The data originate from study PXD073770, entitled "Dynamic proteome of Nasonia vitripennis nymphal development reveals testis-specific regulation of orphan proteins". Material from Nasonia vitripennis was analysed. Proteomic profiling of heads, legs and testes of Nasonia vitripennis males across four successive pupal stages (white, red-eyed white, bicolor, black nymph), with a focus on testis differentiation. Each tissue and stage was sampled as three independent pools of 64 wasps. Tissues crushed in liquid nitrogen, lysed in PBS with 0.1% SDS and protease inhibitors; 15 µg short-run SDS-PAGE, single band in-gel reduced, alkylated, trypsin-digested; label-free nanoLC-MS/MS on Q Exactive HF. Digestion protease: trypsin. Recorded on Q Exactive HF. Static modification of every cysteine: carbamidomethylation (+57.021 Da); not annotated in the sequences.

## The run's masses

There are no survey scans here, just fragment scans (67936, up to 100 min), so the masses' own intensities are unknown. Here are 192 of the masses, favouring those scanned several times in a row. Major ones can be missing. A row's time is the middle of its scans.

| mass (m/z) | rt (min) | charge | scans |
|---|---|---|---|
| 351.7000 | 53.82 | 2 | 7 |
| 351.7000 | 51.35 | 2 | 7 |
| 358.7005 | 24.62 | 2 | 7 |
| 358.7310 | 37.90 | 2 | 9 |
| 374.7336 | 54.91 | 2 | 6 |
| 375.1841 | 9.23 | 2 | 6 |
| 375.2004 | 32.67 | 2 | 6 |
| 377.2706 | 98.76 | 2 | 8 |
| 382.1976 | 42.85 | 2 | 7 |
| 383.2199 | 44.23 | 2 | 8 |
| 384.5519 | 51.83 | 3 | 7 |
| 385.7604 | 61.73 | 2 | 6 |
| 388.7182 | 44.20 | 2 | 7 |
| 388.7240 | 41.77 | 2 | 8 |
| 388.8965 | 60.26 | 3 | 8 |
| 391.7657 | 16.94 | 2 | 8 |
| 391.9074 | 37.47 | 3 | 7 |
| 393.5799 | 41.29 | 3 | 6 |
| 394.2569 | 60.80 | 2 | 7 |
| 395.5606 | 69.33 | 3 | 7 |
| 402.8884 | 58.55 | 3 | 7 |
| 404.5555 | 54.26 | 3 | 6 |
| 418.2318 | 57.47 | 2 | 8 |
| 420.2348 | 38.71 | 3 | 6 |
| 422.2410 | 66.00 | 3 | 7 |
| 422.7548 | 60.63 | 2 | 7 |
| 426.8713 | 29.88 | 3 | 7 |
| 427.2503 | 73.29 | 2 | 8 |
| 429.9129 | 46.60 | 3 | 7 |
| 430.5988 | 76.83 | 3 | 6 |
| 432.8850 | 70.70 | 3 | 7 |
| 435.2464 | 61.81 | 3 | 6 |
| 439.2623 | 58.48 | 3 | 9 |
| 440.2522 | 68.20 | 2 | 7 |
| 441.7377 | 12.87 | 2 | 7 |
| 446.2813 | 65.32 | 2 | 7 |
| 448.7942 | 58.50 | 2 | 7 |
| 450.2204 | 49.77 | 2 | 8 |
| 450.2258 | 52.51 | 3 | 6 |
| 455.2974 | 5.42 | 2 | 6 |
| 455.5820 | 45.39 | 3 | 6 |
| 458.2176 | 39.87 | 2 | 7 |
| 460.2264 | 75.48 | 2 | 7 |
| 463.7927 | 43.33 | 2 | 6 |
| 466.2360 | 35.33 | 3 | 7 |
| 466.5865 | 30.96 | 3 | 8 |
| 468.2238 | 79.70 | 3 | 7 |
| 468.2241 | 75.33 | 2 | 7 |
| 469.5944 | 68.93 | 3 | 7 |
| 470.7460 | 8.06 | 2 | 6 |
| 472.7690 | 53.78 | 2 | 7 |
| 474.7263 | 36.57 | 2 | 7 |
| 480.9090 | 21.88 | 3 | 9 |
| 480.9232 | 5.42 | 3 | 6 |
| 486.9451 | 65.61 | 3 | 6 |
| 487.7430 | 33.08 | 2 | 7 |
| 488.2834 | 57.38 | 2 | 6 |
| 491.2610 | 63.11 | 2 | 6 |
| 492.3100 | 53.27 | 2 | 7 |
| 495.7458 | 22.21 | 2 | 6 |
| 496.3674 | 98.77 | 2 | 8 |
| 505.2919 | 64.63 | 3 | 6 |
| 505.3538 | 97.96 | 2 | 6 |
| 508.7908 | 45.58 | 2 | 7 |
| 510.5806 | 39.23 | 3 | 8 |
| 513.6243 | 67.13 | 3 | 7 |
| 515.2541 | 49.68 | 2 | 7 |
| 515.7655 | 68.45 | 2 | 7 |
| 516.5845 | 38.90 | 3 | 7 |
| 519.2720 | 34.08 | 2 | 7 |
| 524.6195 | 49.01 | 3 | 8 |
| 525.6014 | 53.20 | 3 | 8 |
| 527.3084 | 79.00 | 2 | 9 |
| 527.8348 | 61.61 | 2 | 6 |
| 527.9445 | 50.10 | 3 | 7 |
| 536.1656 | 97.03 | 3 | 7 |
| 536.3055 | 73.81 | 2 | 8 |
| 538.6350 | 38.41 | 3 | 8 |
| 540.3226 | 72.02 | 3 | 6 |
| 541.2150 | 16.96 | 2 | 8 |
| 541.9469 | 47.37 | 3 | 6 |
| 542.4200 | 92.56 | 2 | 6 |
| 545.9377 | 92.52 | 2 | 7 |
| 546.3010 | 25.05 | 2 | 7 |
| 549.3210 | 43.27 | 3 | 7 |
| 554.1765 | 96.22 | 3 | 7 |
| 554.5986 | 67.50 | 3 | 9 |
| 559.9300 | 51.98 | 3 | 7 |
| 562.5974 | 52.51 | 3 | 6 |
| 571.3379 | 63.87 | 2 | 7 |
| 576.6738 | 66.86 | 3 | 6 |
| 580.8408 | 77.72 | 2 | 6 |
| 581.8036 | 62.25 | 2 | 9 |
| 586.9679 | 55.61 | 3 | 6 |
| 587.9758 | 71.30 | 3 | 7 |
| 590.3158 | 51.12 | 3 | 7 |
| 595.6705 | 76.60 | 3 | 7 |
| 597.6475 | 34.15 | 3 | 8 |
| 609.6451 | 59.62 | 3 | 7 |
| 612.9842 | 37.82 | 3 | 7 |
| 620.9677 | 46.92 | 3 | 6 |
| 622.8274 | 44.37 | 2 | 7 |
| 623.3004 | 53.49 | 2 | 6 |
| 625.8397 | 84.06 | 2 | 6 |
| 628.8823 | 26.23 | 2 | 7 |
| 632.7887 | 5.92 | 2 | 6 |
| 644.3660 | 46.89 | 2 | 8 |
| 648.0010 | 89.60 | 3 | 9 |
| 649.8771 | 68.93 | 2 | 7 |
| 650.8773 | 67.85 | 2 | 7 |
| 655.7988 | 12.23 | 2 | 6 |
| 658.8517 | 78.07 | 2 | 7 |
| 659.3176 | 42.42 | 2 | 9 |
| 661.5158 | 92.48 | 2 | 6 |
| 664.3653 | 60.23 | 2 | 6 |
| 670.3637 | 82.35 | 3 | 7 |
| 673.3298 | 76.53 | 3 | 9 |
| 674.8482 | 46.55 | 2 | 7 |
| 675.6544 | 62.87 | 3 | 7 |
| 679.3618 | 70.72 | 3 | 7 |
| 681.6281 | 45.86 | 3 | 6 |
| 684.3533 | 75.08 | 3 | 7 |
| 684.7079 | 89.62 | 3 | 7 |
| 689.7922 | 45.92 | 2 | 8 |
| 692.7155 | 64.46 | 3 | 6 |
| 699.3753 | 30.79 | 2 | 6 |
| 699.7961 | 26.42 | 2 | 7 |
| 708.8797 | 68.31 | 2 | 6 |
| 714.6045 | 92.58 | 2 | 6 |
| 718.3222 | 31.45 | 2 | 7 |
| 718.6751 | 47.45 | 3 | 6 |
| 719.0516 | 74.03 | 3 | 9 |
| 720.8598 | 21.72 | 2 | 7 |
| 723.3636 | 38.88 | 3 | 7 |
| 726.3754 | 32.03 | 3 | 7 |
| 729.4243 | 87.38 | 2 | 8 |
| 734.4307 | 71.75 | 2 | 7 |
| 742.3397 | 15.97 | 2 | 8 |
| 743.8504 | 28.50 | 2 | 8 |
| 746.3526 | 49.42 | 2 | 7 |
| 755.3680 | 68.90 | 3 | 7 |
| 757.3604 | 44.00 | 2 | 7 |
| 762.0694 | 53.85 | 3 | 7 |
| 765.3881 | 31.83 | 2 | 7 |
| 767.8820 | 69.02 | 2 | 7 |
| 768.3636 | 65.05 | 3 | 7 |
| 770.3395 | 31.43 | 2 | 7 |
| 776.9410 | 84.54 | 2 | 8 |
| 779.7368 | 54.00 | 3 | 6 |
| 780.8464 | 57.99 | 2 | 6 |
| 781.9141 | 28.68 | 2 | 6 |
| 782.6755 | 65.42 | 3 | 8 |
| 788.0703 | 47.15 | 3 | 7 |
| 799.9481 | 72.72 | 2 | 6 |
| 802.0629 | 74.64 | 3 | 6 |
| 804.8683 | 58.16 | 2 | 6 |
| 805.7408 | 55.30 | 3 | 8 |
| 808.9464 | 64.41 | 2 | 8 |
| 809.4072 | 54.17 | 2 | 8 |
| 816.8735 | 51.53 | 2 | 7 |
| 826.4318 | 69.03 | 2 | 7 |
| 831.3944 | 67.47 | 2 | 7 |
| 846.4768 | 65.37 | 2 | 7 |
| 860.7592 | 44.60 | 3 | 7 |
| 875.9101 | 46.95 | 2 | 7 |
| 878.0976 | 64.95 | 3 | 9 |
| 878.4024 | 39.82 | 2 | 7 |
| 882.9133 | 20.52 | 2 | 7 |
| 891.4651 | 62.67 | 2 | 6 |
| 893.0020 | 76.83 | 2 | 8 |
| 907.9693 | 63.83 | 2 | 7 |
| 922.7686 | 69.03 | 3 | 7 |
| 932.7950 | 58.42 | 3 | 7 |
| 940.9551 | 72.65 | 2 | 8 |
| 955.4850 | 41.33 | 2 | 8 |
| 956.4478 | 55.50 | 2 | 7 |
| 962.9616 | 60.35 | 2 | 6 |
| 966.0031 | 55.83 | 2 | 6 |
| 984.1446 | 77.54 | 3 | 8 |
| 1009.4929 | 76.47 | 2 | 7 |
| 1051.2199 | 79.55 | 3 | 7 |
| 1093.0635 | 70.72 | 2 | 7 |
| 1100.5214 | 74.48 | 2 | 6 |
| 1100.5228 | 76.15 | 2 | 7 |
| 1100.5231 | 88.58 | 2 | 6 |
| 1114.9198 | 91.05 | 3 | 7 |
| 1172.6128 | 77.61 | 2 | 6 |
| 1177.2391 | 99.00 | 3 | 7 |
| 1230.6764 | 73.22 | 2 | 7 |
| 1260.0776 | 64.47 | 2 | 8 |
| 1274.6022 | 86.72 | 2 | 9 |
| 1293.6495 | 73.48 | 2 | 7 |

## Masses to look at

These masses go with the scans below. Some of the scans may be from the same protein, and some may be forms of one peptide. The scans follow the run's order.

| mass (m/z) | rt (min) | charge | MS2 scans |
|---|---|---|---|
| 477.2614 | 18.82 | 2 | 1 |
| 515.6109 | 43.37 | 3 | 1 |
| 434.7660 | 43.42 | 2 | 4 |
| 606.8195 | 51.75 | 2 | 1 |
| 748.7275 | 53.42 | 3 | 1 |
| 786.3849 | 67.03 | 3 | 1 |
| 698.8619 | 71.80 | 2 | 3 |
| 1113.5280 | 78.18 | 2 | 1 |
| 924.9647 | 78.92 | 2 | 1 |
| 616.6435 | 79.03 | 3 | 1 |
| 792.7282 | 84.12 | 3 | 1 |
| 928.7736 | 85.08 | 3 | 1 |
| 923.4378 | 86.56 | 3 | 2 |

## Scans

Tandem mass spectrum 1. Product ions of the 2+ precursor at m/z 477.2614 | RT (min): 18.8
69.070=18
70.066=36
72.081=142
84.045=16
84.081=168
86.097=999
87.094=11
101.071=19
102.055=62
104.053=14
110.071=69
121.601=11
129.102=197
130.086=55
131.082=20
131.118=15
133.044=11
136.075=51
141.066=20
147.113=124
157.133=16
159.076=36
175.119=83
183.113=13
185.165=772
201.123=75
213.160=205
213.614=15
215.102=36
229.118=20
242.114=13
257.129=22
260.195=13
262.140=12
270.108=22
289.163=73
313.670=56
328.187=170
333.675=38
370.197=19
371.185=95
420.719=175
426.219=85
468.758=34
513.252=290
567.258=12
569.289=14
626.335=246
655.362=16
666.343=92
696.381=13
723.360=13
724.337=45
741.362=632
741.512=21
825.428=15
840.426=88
Likeliest peptide: IVDLSHNR
Est. probability: 99%
Peak identities:
- imm(V), 72.081
- imm(L/I), 86.097
- imm(H), 110.071
- y1, 175.119
- int. LS-H2O, 183.113
- a2, 185.165
- int. LS, 201.123
- b2, 213.160
- int. VD, 215.102
- int. DL, 229.118
- y4++, 257.129
- y2, 289.163
- y5++, 313.670
- b3, 328.187
- y6++, 371.185
- y7++, 420.719
- y3, 426.219
- y4, 513.252
- y5, 626.335
- y6-NH3, 724.337
- y6, 741.362
- y7, 840.426

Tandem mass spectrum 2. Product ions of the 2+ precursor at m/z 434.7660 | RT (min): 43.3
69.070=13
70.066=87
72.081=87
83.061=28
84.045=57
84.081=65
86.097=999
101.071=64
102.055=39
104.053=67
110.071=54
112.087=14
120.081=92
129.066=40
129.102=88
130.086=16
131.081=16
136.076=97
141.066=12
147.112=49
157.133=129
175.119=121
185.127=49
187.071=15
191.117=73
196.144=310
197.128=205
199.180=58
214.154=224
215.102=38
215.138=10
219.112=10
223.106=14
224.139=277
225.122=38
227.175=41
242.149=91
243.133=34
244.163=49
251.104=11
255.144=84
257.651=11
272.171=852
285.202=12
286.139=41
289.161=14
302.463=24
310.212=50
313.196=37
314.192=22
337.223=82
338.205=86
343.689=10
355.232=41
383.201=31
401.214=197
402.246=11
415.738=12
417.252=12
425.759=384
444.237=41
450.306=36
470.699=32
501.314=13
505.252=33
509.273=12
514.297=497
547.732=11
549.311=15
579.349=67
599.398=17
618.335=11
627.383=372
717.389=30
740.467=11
Likeliest peptide: QLILEPR
Est. probability: 98%
Peak identities:
- imm(P), 70.066
- imm(E-H2O), 84.045
- imm(L/I), 86.097
- a1, 101.071
- imm(E), 102.055
- imm(R-NH3), 112.087
- y1, 175.119
- int. LI-CO, 199.180
- a2, 214.154
- int. LE-CO, 215.138
- b2-H2O, 224.139
- b2-NH3, 225.122
- int. LI, 227.175
- b2, 242.149
- int. LE, 243.133
- y2-NH3, 255.144
- y4++, 257.651
- y2, 272.171
- y5++, 314.192
- b3-H2O, 337.223
- b3-NH3, 338.205
- b3, 355.232
- y3-H2O, 383.201
- y3, 401.214
- precursor-H2O++, 425.759
- b4-H2O, 450.306
- y4, 514.297
- b5-H2O, 579.349
- y5, 627.383
- y6, 740.467

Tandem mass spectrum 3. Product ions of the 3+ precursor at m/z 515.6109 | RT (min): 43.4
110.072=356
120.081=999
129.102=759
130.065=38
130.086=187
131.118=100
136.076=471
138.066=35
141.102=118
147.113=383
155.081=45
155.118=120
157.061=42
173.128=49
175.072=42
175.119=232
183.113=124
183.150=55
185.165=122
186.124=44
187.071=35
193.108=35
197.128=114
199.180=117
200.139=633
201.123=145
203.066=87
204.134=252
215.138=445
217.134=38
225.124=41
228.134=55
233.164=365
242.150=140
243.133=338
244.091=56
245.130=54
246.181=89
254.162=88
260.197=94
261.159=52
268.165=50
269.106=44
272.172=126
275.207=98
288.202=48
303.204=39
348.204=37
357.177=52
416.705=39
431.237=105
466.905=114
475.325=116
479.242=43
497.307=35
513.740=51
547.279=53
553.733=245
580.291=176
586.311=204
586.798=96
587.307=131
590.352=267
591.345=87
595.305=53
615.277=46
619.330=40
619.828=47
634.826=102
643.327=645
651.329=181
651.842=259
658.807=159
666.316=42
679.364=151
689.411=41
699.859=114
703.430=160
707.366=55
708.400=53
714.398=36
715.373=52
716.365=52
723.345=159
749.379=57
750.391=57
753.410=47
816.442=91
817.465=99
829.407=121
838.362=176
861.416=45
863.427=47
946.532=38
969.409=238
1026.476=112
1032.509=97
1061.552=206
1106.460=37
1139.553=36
Likeliest peptide: IELQDNEIDSIKK
Est. probability: 99%
Peak identities:
- y1-H2O, 129.102
- y1-NH3, 130.086
- y1, 147.113
- a2, 215.138
- b2-H2O, 225.124
- b2, 243.133
- y2, 275.207
- int. LQD, 357.177
- y4, 475.325
- y10-H2O++, 586.311
- y10-NH3++, 586.798
- y5, 590.352
- y10++, 595.305
- y11-NH3++, 643.327
- y11++, 651.842
- b12++, 699.859
- y6, 703.430
- y12-H2O++, 707.366
- y12++, 716.365
- y8, 946.532
- y9, 1061.552

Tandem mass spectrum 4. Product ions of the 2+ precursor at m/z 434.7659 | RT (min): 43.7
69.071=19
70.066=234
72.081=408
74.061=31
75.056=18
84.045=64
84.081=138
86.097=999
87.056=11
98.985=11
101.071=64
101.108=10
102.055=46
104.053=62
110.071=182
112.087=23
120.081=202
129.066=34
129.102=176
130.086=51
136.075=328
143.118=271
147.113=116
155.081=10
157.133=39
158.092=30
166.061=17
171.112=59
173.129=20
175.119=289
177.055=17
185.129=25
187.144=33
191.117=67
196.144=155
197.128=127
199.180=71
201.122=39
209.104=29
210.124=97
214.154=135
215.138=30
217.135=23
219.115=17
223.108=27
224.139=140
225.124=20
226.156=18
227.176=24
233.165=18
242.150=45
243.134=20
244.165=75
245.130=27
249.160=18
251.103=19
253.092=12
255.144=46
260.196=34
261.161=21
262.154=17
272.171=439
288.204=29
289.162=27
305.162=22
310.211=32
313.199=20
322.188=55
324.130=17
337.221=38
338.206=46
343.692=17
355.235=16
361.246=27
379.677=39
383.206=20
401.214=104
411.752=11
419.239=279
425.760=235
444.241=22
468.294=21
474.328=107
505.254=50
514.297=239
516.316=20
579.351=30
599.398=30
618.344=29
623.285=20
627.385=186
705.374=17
Same precursor as scan 2 and at about the same time. Recurring here: that scan's b2, b3, y1, y2, y3, y4 and y5.
Likeliest peptide: QLILEPR
Est. probability: 98%
Peak identities:
- imm(P), 70.066
- imm(E-H2O), 84.045
- imm(L/I), 86.097
- a1, 101.071
- imm(E), 102.055
- imm(R-NH3), 112.087
- y1-NH3, 158.092
- y1, 175.119
- int. LI-CO, 199.180
- a2, 214.154
- int. LE-CO, 215.138
- b2-H2O, 224.139
- b2-NH3, 225.124
- int. LI, 227.176
- b2, 242.150
- int. LE, 243.134
- y2-NH3, 255.144
- y2, 272.171
- b3-H2O, 337.221
- b3-NH3, 338.206
- b3, 355.235
- y3-H2O, 383.206
- y3, 401.214
- precursor-H2O++, 425.760
- y4, 514.297
- b5-H2O, 579.351
- y5, 627.385

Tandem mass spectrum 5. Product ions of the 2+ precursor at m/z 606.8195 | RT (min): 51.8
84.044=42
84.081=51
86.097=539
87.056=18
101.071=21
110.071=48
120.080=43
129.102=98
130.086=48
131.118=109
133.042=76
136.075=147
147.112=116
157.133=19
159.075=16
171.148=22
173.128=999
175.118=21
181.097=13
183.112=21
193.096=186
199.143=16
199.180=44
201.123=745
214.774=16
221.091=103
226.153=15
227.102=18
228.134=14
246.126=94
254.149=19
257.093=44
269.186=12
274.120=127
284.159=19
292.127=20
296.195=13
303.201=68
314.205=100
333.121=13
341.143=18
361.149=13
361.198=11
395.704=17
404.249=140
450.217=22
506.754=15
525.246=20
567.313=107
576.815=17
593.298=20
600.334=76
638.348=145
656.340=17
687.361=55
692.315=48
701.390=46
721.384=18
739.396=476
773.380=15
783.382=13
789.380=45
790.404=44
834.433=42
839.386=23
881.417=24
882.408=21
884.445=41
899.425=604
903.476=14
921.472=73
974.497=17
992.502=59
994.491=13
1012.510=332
Likeliest peptide: SLLCTAYTGVK
Est. probability: 99%
Peak identities:
- imm(K-NH3), 84.081
- imm(L/I), 86.097
- y1-H2O, 129.102
- y1-NH3, 130.086
- imm(C(cam)), 133.042
- imm(Y), 136.075
- y1, 147.112
- int. TG, 159.075
- a2, 173.128
- b2-H2O, 183.112
- b2, 201.123
- int. LC-CO, 246.126
- int. LC, 274.120
- y5++, 284.159
- b3-H2O, 296.195
- y3, 303.201
- b3, 314.205
- int. CTA, 333.121
- y7-H2O++, 361.198
- y4, 404.249
- y8++, 450.217
- y9++, 506.754
- y5, 567.313
- y6, 638.348
- y7-H2O, 721.384
- y7, 739.396
- y8-H2O, 881.417
- y8, 899.425
- y9-H2O, 994.491
- y9, 1012.510

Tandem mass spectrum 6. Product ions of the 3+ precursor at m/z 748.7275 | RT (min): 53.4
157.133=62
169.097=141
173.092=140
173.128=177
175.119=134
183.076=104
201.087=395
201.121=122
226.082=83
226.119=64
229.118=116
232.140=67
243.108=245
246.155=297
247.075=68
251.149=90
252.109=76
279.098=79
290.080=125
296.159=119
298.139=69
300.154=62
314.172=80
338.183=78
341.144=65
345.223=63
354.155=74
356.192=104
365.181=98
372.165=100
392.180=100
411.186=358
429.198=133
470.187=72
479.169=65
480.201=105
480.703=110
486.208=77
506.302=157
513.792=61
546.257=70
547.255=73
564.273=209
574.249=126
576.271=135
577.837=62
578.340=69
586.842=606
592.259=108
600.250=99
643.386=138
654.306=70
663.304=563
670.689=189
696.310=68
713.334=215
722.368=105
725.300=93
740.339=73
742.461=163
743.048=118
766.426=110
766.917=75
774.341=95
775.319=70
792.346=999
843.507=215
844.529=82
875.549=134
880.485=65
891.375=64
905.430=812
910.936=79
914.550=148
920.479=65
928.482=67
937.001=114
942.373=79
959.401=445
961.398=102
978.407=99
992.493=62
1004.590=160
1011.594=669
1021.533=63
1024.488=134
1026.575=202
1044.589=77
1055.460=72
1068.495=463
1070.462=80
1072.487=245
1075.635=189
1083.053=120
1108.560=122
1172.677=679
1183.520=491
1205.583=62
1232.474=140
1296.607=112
Likeliest peptide: FSHNNIMDIPAESFRPLKK
Est. probability: 99%
Peak identities:
- int. PAE, 298.139
- b3-H2O, 354.155
- b3, 372.165
- b8++, 480.201
- b8++ isotope, 480.703
- b4, 486.208
- b10-H2O++, 576.271
- y10-H2O++, 577.837
- y10-H2O++ isotope, 578.340
- y10++, 586.842
- b5, 600.250
- y11++, 643.386
- y17+++, 670.689
- b6-NH3, 696.310
- b6, 713.334
- precursor-NH3+++, 743.048
- y7, 875.549
- y16-NH3++, 928.482
- y16++, 937.001
- b8-NH3, 942.373
- b8, 959.401
- y8, 1004.590
- b9-NH3, 1055.460
- b9, 1072.487
- y10, 1172.677
Probably mixed in: IHPCEQGSCYPATGNLLIGR (3+), giving y1 175.119, y2 232.140, b2 251.149, y3 345.223, y7 742.461, y8 843.507, y10 1011.594, b10 1232.474

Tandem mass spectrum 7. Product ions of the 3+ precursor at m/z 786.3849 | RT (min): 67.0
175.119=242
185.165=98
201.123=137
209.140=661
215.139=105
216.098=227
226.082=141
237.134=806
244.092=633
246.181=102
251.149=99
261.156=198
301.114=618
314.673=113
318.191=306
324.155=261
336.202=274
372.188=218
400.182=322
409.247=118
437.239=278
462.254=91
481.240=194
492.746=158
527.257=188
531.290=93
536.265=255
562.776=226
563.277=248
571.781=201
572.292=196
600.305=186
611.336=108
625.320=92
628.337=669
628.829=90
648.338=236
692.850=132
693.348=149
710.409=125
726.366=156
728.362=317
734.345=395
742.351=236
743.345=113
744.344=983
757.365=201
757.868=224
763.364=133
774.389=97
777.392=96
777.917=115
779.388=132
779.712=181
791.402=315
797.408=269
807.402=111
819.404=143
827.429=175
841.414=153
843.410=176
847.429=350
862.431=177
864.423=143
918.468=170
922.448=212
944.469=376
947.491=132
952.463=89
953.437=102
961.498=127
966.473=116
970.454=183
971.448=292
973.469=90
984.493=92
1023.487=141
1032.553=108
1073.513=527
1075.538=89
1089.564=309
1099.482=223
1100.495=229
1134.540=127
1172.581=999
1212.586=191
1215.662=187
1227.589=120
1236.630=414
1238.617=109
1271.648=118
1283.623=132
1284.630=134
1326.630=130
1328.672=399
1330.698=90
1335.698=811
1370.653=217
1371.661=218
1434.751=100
Likeliest peptide: KGTFQGDIHSALEEVNFGYNK with an M+3 precursor
Est. probability: 99%
Peak identities:
- y2, 261.156
- int. QGD, 301.114
- y4, 481.240
- b9++, 492.746
- b10-H2O++, 527.257
- b10++, 536.265
- b11-H2O++, 562.776
- b11-H2O++ isotope, 563.277
- b11++, 571.781
- b13++, 692.850
- b13++ isotope, 693.348
- b7, 734.345
- y6, 742.351
- b14++, 757.365
- b14++ isotope, 757.868
- precursor-H2O+++, 779.388
- precursor-NH3+++, 779.712
- y7, 841.414
- b8, 847.429
- y8-NH3, 953.437
- b9-H2O, 966.473
- y8, 970.454
- b9, 984.493
- y10, 1212.586
- b12-NH3, 1238.617
- y11, 1283.623
- y11 isotope, 1284.630
- y12, 1370.653
- y12 isotope, 1371.661

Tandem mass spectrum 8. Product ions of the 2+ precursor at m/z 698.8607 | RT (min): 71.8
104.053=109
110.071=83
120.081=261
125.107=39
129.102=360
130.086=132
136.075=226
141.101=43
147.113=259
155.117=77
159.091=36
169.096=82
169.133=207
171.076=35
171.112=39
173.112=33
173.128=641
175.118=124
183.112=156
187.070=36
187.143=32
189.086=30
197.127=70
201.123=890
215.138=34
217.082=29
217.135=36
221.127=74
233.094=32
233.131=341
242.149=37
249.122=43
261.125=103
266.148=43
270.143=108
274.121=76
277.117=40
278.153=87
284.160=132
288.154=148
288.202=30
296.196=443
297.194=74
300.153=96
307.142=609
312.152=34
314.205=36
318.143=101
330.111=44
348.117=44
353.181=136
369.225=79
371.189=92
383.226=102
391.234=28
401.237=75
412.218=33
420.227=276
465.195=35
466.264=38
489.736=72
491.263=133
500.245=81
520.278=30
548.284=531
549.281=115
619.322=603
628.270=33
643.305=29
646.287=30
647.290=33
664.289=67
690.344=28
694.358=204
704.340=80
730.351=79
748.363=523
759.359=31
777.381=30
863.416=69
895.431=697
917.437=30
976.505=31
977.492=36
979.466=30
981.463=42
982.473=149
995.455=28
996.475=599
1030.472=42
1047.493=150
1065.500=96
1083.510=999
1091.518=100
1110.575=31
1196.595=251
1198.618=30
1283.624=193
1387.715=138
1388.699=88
Likeliest peptide: LSLSTFEAGALCK
Est. probability: 99%
Peak identities:
- imm(F), 120.081
- y1-H2O, 129.102
- y1-NH3, 130.086
- y1, 147.113
- int. ST-H2O, 171.076
- a2, 173.128
- b2-H2O, 183.112
- int. ST, 189.086
- b2, 201.123
- int. TF-CO, 221.127
- int. GAL, 242.149
- int. TF, 249.122
- int. SLS-H2O, 270.143
- int. LC, 274.121
- int. FE, 277.117
- int. SLS, 288.154
- b3-H2O, 296.196
- y2, 307.142
- b3, 314.205
- b4-H2O, 383.226
- b4, 401.237
- y3, 420.227
- int. STFE, 465.195
- y9-H2O++, 489.736
- y4, 491.263
- y5, 548.284
- y6, 619.322
- precursor-NH3++, 690.344
- y7-H2O, 730.351
- y7, 748.363
- y8, 895.431
- b10, 977.492
- y9, 996.475
- y10-H2O, 1065.500
- y10, 1083.510
- y11, 1196.595
- y12, 1283.624

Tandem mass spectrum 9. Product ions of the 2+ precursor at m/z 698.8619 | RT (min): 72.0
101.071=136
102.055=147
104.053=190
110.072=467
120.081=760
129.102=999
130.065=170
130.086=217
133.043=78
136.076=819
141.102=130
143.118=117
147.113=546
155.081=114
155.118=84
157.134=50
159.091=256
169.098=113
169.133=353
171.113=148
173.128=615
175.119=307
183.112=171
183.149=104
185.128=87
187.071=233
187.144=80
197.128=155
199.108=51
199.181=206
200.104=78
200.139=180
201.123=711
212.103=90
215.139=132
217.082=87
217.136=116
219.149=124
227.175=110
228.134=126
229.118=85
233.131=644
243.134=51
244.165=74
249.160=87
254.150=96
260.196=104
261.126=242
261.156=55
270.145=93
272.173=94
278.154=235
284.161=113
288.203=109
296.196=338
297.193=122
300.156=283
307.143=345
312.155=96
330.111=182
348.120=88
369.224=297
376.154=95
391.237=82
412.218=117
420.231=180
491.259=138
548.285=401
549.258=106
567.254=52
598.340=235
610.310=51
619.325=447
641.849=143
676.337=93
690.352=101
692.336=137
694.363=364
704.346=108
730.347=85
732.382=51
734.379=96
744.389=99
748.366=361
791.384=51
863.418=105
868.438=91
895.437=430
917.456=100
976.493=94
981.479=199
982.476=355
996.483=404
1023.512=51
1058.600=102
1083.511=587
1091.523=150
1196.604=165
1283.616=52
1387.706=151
The same precursor as scan 8 and at about the same time. Shared peaks include scan 8's y5, y6, y7, y8, y9, y10, y11 and y12.
Likeliest peptide: LSLSTFEAGALCK
Est. probability: 99%
Peak identities:
- imm(E), 102.055
- imm(F), 120.081
- y1-H2O, 129.102
- y1-NH3, 130.086
- imm(C(cam)), 133.043
- y1, 147.113
- a2, 173.128
- b2-H2O, 183.112
- int. AGA, 200.104
- b2, 201.123
- b3-H2O, 296.196
- y2, 307.143
- y3, 420.231
- y4, 491.259
- y5, 548.285
- y6, 619.325
- precursor-NH3++, 690.352
- y7-H2O, 730.347
- y7, 748.366
- y8, 895.437
- y9, 996.483
- y10, 1083.511
- y11, 1196.604
- y12, 1283.616

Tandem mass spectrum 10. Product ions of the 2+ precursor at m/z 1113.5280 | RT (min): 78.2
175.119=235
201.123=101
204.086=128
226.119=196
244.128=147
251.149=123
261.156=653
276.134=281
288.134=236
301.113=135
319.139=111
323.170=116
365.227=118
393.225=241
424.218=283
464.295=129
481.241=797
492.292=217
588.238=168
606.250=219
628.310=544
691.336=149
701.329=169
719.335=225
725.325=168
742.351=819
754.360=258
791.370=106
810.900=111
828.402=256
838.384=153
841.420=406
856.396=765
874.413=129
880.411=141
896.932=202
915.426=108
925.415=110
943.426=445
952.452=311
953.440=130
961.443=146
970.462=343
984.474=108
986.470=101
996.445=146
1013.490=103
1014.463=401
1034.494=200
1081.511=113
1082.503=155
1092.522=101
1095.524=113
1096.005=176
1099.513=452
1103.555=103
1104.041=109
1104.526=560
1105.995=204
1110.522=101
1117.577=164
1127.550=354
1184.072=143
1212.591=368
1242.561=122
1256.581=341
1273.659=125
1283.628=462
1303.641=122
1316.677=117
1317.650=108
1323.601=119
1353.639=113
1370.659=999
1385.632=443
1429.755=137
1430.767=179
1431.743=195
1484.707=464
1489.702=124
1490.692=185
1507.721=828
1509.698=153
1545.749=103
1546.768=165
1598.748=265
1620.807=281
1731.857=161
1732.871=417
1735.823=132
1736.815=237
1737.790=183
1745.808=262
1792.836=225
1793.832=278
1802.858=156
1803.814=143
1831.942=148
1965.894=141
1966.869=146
Likeliest peptide: GTFQGDIHSALEEVNFGYNK
Est. probability: 99%
Peak identities:
- y2-NH3, 244.128
- int. IH, 251.149
- y2, 261.156
- int. FQ, 276.134
- b3-H2O, 288.134
- int. QGD, 301.113
- int. NFG, 319.139
- y3, 424.218
- y4, 481.241
- b6-H2O, 588.238
- b6, 606.250
- y5, 628.310
- a7, 691.336
- b7-H2O, 701.329
- b7, 719.335
- y6-NH3, 725.325
- y6, 742.351
- y13++, 754.360
- b15-NH3++, 791.370
- y14++, 810.900
- a8, 828.402
- b8-H2O, 838.384
- y7, 841.420
- b8, 856.396
- y16++, 896.932
- a9, 915.426
- b9-H2O, 925.415
- b9, 943.426
- y8-H2O, 952.452
- y8-NH3, 953.440
- y8, 970.462
- a10, 986.470
- b10-H2O, 996.445
- b10, 1014.463
- y18++, 1034.494
- y9, 1099.513
- precursor-H2O++, 1104.526
- b11-NH3, 1110.522
- b11, 1127.550
- y10, 1212.591
- b12, 1256.581
- y11, 1283.628
- y12-NH3, 1353.639
- y12, 1370.659
- b13, 1385.632
- b14, 1484.707
- y13-H2O, 1489.702
- y13-NH3, 1490.692
- y13, 1507.721
- b15, 1598.748
- y14, 1620.807
- y15, 1735.823
- y15 isotope, 1736.815
- b16, 1745.808
- y16, 1792.836
- y16 isotope, 1793.832
- b18, 1965.894

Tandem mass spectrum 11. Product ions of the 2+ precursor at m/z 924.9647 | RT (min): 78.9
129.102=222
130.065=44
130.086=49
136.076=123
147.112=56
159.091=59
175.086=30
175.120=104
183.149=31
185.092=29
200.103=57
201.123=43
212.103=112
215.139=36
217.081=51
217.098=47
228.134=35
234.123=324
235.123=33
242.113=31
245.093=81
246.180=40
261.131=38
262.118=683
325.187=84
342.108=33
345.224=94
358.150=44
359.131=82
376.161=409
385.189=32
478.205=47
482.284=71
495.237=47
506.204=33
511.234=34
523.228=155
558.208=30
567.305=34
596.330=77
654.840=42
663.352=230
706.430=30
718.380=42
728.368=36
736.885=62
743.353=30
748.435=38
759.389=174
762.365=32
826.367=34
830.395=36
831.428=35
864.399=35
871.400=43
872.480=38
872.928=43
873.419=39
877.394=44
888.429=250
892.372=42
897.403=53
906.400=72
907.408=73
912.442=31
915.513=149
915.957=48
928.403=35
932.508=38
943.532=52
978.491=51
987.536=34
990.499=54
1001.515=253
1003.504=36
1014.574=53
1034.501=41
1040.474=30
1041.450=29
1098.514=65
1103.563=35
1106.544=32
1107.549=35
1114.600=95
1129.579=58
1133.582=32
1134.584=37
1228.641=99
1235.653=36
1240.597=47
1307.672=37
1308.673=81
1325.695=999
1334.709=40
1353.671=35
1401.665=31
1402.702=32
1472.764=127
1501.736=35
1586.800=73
Likeliest peptide: NFNFPNLLEYNHGLR with an M+1 precursor
Est. probability: 99%
Peak identities:
- imm(Y), 136.076
- y1, 175.120
- int. PN, 212.103
- int. NL, 228.134
- a2, 234.123
- b2-NH3, 245.093
- b2, 262.118
- int. PNL, 325.187
- y3, 345.224
- b3-H2O, 358.150
- b3-NH3, 359.131
- b3, 376.161
- y4, 482.284
- a4, 495.237
- b4-NH3, 506.204
- b4, 523.228
- y5, 596.330
- y11-NH3++, 654.840
- y11++, 663.352
- y12-NH3++, 728.368
- y12++, 736.885
- b12-H2O++, 743.353
- y6, 759.389
- y7-NH3, 871.400
- y7, 888.429
- precursor-NH3++, 915.957
- y8, 1001.515
- y9, 1114.600
- y10, 1228.641
- y11-NH3, 1308.673
- y11, 1325.695
- y12, 1472.764
- y13, 1586.800

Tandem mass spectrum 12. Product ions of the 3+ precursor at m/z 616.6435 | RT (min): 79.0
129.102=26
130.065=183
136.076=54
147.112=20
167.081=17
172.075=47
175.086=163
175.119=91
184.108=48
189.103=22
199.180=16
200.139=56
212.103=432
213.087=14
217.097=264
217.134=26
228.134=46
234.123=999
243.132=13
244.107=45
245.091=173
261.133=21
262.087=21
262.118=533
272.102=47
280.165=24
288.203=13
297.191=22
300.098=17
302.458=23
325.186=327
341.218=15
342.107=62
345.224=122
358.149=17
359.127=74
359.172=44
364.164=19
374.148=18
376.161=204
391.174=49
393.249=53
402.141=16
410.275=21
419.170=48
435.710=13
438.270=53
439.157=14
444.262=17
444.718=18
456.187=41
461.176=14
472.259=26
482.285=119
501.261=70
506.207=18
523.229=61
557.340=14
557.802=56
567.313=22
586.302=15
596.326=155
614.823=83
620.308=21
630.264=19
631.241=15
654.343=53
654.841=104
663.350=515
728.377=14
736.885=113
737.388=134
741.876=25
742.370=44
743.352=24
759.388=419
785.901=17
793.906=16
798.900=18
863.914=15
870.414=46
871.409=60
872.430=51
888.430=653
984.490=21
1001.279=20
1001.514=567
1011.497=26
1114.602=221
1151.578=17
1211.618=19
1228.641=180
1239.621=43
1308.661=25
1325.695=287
Likeliest peptide: NFNFPNLLEYNHGLR
Est. probability: 99%
Peak identities:
- imm(Y), 136.076
- y1, 175.119
- int. PN-CO, 184.108
- int. NL-CO, 200.139
- int. PN, 212.103
- int. NL, 228.134
- a2, 234.123
- int. LE, 243.132
- b2-H2O, 244.107
- b2-NH3, 245.091
- b2, 262.118
- y2, 288.203
- int. PNL, 325.186
- int. NLL, 341.218
- y3, 345.224
- b3-H2O, 358.149
- int. NFP, 359.172
- b3, 376.161
- y7-H2O++, 435.710
- int. PNLL, 438.270
- y7++, 444.718
- y4, 482.285
- y8++, 501.261
- b4-NH3, 506.207
- b4, 523.229
- y9++, 557.802
- int. PNLLE, 567.313
- y5, 596.326
- y10++, 614.823
- y11-H2O++, 654.343
- y11-NH3++, 654.841
- y11++, 663.350
- y12-NH3++, 728.377
- y12++, 736.885
- y12++ isotope, 737.388
- b12-H2O++, 743.352
- y6, 759.388
- y13++, 793.906
- y7-H2O, 870.414
- y7-NH3, 871.409
- y7, 888.430
- y8-NH3, 984.490
- y8, 1001.514
- y9, 1114.602
- y10-NH3, 1211.618
- y10, 1228.641
- y11-NH3, 1308.661
- y11, 1325.695

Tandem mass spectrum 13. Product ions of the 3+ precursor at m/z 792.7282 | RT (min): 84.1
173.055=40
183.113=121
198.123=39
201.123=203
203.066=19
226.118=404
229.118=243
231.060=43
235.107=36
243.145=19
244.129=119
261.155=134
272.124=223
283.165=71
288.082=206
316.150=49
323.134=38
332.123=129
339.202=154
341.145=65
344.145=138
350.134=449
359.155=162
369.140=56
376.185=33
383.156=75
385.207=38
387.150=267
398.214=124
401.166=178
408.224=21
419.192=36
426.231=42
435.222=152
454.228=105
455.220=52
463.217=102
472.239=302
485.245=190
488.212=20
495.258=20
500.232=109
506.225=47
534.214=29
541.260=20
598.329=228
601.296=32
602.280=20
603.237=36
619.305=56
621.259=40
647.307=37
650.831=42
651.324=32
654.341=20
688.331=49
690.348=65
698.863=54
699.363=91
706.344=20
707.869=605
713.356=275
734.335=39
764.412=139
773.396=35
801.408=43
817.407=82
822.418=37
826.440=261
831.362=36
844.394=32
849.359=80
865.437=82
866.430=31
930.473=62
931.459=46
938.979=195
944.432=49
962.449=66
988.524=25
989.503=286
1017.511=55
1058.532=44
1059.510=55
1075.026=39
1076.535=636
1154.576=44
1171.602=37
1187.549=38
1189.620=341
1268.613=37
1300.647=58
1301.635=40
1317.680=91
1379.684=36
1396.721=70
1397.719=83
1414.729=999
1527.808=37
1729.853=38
Likeliest peptide: LDDGVFSDLPQLSYLDLSHNK
Est. probability: 99%
Peak identities:
- int. DG, 173.055
- int. PQ-CO, 198.123
- a2, 201.123
- int. SD, 203.066
- int. PQ, 226.118
- b2, 229.118
- int. DD, 231.060
- int. FS, 235.107
- y2-H2O, 243.145
- y2-NH3, 244.129
- y2, 261.155
- int. DGV, 272.124
- int. DDG, 288.082
- a3, 316.150
- int. FSD-H2O, 332.123
- int. LPQ, 339.202
- b3, 344.145
- int. FSD, 350.134
- b4-H2O, 383.156
- int. DDGV, 387.150
- y3, 398.214
- b4, 401.166
- int. DGVF, 419.192
- int. PQLS, 426.231
- int. DLPQ, 454.228
- int. FSDL, 463.217
- a5, 472.239
- y4, 485.245
- y8++, 495.258
- b5, 500.232
- y5, 598.329
- a6, 619.305
- b6, 647.307
- y11-NH3++, 650.831
- y12-H2O++, 698.863
- y12-NH3++, 699.363
- a7, 706.344
- y12++, 707.869
- y6, 713.356
- b7, 734.335
- y13++, 764.412
- y7, 826.440
- b8, 849.359
- y15++, 865.437
- y16++, 938.979
- b9-H2O, 944.432
- b9, 962.449
- y8, 989.503
- y9, 1076.535
- y10-H2O, 1171.602
- b11, 1187.549
- y10, 1189.620
- b12, 1300.647
- y11, 1317.680
- y12-H2O, 1396.721
- y12-NH3, 1397.719
- y12, 1414.729
- y13, 1527.808
- y15, 1729.853

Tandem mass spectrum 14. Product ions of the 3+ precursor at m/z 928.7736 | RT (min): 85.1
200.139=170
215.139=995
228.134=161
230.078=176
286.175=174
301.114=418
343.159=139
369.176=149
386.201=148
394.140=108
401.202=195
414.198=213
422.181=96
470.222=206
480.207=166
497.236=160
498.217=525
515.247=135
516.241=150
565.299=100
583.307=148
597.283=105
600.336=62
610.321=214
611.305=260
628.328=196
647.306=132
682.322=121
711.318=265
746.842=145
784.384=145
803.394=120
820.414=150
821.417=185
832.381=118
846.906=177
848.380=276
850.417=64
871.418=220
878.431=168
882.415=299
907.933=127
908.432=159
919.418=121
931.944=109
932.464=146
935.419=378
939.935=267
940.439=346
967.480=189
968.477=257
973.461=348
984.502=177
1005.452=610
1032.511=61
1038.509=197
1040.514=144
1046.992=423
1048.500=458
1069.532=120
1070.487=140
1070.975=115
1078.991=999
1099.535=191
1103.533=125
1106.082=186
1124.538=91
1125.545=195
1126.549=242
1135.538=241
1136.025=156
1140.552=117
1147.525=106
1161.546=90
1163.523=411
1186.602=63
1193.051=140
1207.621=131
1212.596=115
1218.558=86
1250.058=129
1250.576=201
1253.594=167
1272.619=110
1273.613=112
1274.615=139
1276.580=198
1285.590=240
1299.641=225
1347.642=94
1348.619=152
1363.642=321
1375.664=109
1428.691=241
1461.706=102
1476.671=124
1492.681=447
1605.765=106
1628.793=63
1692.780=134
Likeliest peptide: TLADNLFMDASIESLDLSHNQFM(ox)R
Est. probability: 99%
Peak identities:
- int. NL-CO, 200.139
- b2, 215.139
- int. NL, 228.134
- int. DN, 230.078
- b3, 286.175
- int. ADN, 301.114
- int. DNL, 343.159
- int. FMD, 394.140
- b4, 401.202
- int. LADN, 414.198
- b5-H2O, 497.236
- b5-NH3, 498.217
- b5, 515.247
- y8-NH3++, 516.241
- y4, 597.283
- a6, 600.336
- b6-H2O, 610.321
- b6-NH3, 611.305
- b6, 628.328
- y11++, 682.322
- y5, 711.318
- y12++, 746.842
- y6-CH4SO, 784.384
- y13++, 803.394
- y14++, 846.906
- y6, 848.380
- y15-CH4SO++, 850.417
- y7-CH4SO, 871.418
- y15++, 882.415
- y16-CH4SO++, 907.933
- y16-CH4SO++ isotope, 908.432
- y7, 935.419
- y16++, 939.935
- y16++ isotope, 940.439
- y17-CH4SO++, 973.461
- y8-CH4SO, 984.502
- y17++, 1005.452
- y18-CH4SO++, 1046.992
- y8, 1048.500
- y18-NH3++, 1070.487
- y18++, 1078.991
- y19-CH4SO++, 1103.533
- y19++, 1135.538
- y9, 1163.523
- y21++, 1250.058
- b12-H2O, 1274.615
- y22-H2O++, 1276.580
- y22++, 1285.590
- y11-CH4SO, 1299.641
- y11, 1363.642
- y12-CH4SO, 1428.691
- y12, 1492.681
- y13, 1605.765
- y14-CH4SO, 1628.793
- y14, 1692.780

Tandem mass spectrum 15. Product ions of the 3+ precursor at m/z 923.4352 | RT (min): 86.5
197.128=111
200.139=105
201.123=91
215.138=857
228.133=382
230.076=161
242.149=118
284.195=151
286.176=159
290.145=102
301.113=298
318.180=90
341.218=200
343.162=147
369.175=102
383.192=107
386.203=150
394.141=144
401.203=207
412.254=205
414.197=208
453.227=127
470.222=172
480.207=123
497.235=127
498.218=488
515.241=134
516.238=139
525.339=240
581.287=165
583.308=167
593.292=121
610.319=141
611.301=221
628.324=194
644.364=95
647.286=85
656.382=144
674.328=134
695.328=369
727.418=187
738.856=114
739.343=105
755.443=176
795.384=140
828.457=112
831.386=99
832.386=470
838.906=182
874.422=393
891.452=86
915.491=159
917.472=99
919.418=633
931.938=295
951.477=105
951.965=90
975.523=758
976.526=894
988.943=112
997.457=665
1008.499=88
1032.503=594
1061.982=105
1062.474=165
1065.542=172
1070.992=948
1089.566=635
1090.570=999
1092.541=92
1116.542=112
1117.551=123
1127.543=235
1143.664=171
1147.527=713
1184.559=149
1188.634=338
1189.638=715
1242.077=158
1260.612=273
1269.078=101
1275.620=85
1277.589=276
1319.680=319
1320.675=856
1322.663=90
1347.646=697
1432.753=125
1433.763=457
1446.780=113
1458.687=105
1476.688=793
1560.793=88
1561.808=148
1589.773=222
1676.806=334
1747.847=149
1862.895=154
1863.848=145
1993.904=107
Compared with scan 14, the neutral mass is about 16.02 Da lighter. Recurring here: scan 14's b2, b3, b4, b5 and b6. Shifted by that mass, divided by the ion's charge: scan 14's y7 to 919.418, y8 to 1032.503, y9 to 1147.527, y11 to 1347.646, y11++ to 674.328.
Likeliest peptide: TLADNLFMDASIESLDLSHNQFMR
Est. probability: 99%
Peak identities:
- b2-H2O, 197.128
- int. NL-CO, 200.139
- int. SI, 201.123
- b2, 215.138
- int. NL, 228.133
- int. DN, 230.076
- b3, 286.176
- int. ADN, 301.113
- int. DNL, 343.162
- b4-H2O, 383.192
- int. FMD, 394.141
- b4, 401.203
- int. LADN, 414.197
- y3, 453.227
- b5-H2O, 497.235
- b5-NH3, 498.218
- b5, 515.241
- y4, 581.287
- b6-H2O, 610.319
- b6-NH3, 611.301
- b6, 628.324
- y11++, 674.328
- y5, 695.328
- y12++, 738.856
- y13++, 795.384
- y6, 832.386
- y14++, 838.906
- y15++, 874.422
- y7, 919.418
- y16++, 931.938
- y17-NH3++, 988.943
- y17++, 997.457
- y8, 1032.503
- y18-H2O++, 1061.982
- y18-NH3++, 1062.474
- y18++, 1070.992
- y19++, 1127.543
- y9, 1147.527
- y20++, 1184.559
- y21++, 1242.077
- y10, 1260.612
- y22-NH3++, 1269.078
- y22++, 1277.589
- y11, 1347.646
- y12-H2O, 1458.687
- y12, 1476.688
- y13, 1589.773
- y14, 1676.806
- y15, 1747.847
- y17, 1993.904

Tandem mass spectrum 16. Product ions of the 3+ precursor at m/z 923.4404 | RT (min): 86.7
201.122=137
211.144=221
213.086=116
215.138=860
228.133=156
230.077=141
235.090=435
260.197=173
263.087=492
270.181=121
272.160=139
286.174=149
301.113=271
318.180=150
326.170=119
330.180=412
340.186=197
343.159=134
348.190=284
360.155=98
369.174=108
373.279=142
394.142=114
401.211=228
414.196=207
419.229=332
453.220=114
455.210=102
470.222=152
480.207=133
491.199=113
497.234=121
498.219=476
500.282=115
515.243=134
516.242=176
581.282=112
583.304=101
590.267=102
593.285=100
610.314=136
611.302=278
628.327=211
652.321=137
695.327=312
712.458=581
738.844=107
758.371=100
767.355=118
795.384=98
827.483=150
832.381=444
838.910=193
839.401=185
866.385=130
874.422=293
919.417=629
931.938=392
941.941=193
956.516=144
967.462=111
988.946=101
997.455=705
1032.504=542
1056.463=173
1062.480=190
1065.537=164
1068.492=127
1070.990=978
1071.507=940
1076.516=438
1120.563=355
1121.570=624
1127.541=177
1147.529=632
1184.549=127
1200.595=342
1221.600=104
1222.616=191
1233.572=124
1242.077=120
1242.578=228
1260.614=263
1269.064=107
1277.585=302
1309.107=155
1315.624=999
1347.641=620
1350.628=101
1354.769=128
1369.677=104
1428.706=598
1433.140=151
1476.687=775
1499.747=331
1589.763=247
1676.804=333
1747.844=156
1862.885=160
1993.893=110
The same precursor as scan 15 and at about the same time. Recurring here: that scan's y16++, y17, y17++, y18++, y19++, y20++, y21++ and y22++.
Likeliest peptide: TLADNLFMDASIESLDLSHNQFMR
Est. probability: 99%
Peak identities:
- int. SI, 201.122
- b2, 215.138
- int. NL, 228.133
- int. DN, 230.077
- int. ASI, 272.160
- b3, 286.174
- int. ADN, 301.113
- int. DNL, 343.159
- int. FMD, 394.142
- int. LADN, 414.196
- y3, 453.220
- b5-H2O, 497.234
- b5-NH3, 498.219
- b5, 515.243
- y4, 581.282
- b6-H2O, 610.314
- b6-NH3, 611.302
- b6, 628.327
- y5, 695.327
- y12++, 738.844
- b7-NH3, 758.371
- y13++, 795.384
- y6, 832.381
- y14++, 838.910
- y15++, 874.422
- y7, 919.417
- y16++, 931.938
- y17-NH3++, 988.946
- y17++, 997.455
- y8, 1032.504
- y18-NH3++, 1062.480
- y18++, 1070.990
- y19++, 1127.541
- y9, 1147.529
- y20++, 1184.549
- y21++, 1242.077
- y21++ isotope, 1242.578
- y10, 1260.614
- y22-NH3++, 1269.064
- y22++, 1277.585
- y11, 1347.641
- y12, 1476.687
- y13, 1589.763
- y14, 1676.804
- y15, 1747.844
- y16, 1862.885
- y17, 1993.893
Probably mixed in: FSLALDEDEDPLEILK (2+), giving y2 260.197, b3 348.190, y3 373.279, b4 419.229, y6 712.458, y7 827.483, y10 1200.595, y11 1315.624, y12 1428.706, y13 1499.747

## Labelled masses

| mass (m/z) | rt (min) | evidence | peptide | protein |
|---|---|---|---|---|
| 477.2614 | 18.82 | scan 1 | IVDLSHNR | Chaoptin (A0A7M7GB86) |
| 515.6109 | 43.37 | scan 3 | IELQDNEIDSIKK | Chaoptin (A0A7M7GB86) |
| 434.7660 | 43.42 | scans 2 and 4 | QLILEPR | Chaoptin (A0A7M7GB86) |
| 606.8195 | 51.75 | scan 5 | SLLCTAYTGVK | Chaoptin (A0A7M7GB86) |
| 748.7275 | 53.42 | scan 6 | FSHNNIMDIPAESFRPLKK | Chaoptin (A0A7M7GB86) |
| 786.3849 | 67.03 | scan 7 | KGTFQGDIHSALEEVNFGYNK with an M+3 precursor | Chaoptin (A0A7M7GB86) |
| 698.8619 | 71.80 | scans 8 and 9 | LSLSTFEAGALCK | Chaoptin (A0A7M7GB86) |
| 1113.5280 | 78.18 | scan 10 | GTFQGDIHSALEEVNFGYNK | Chaoptin (A0A7M7GB86) |
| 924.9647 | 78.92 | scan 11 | NFNFPNLLEYNHGLR with an M+1 precursor | Chaoptin (A0A7M7GB86) |
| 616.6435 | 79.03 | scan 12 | NFNFPNLLEYNHGLR | Chaoptin (A0A7M7GB86) |
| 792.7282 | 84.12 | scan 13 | LDDGVFSDLPQLSYLDLSHNK | Chaoptin (A0A7M7GB86) |
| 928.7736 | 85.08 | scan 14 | TLADNLFMDASIESLDLSHNQFM(ox)R | Chaoptin (A0A7M7GB86) |
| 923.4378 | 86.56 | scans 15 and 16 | TLADNLFMDASIESLDLSHNQFMR | Chaoptin (A0A7M7GB86) |

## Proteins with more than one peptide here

- Scans 1, 2, 3, 4, 5, 6, 7, 8, 9, 10, 11, 12, 13, 14, 15 and 16: 11 peptides of Chaoptin (A0A7M7GB86). These scans cover residues 555-587, 790-808, 811-818, 821-844, 896-923, 1035-1047 and 1053-1078 of its 1295 residues.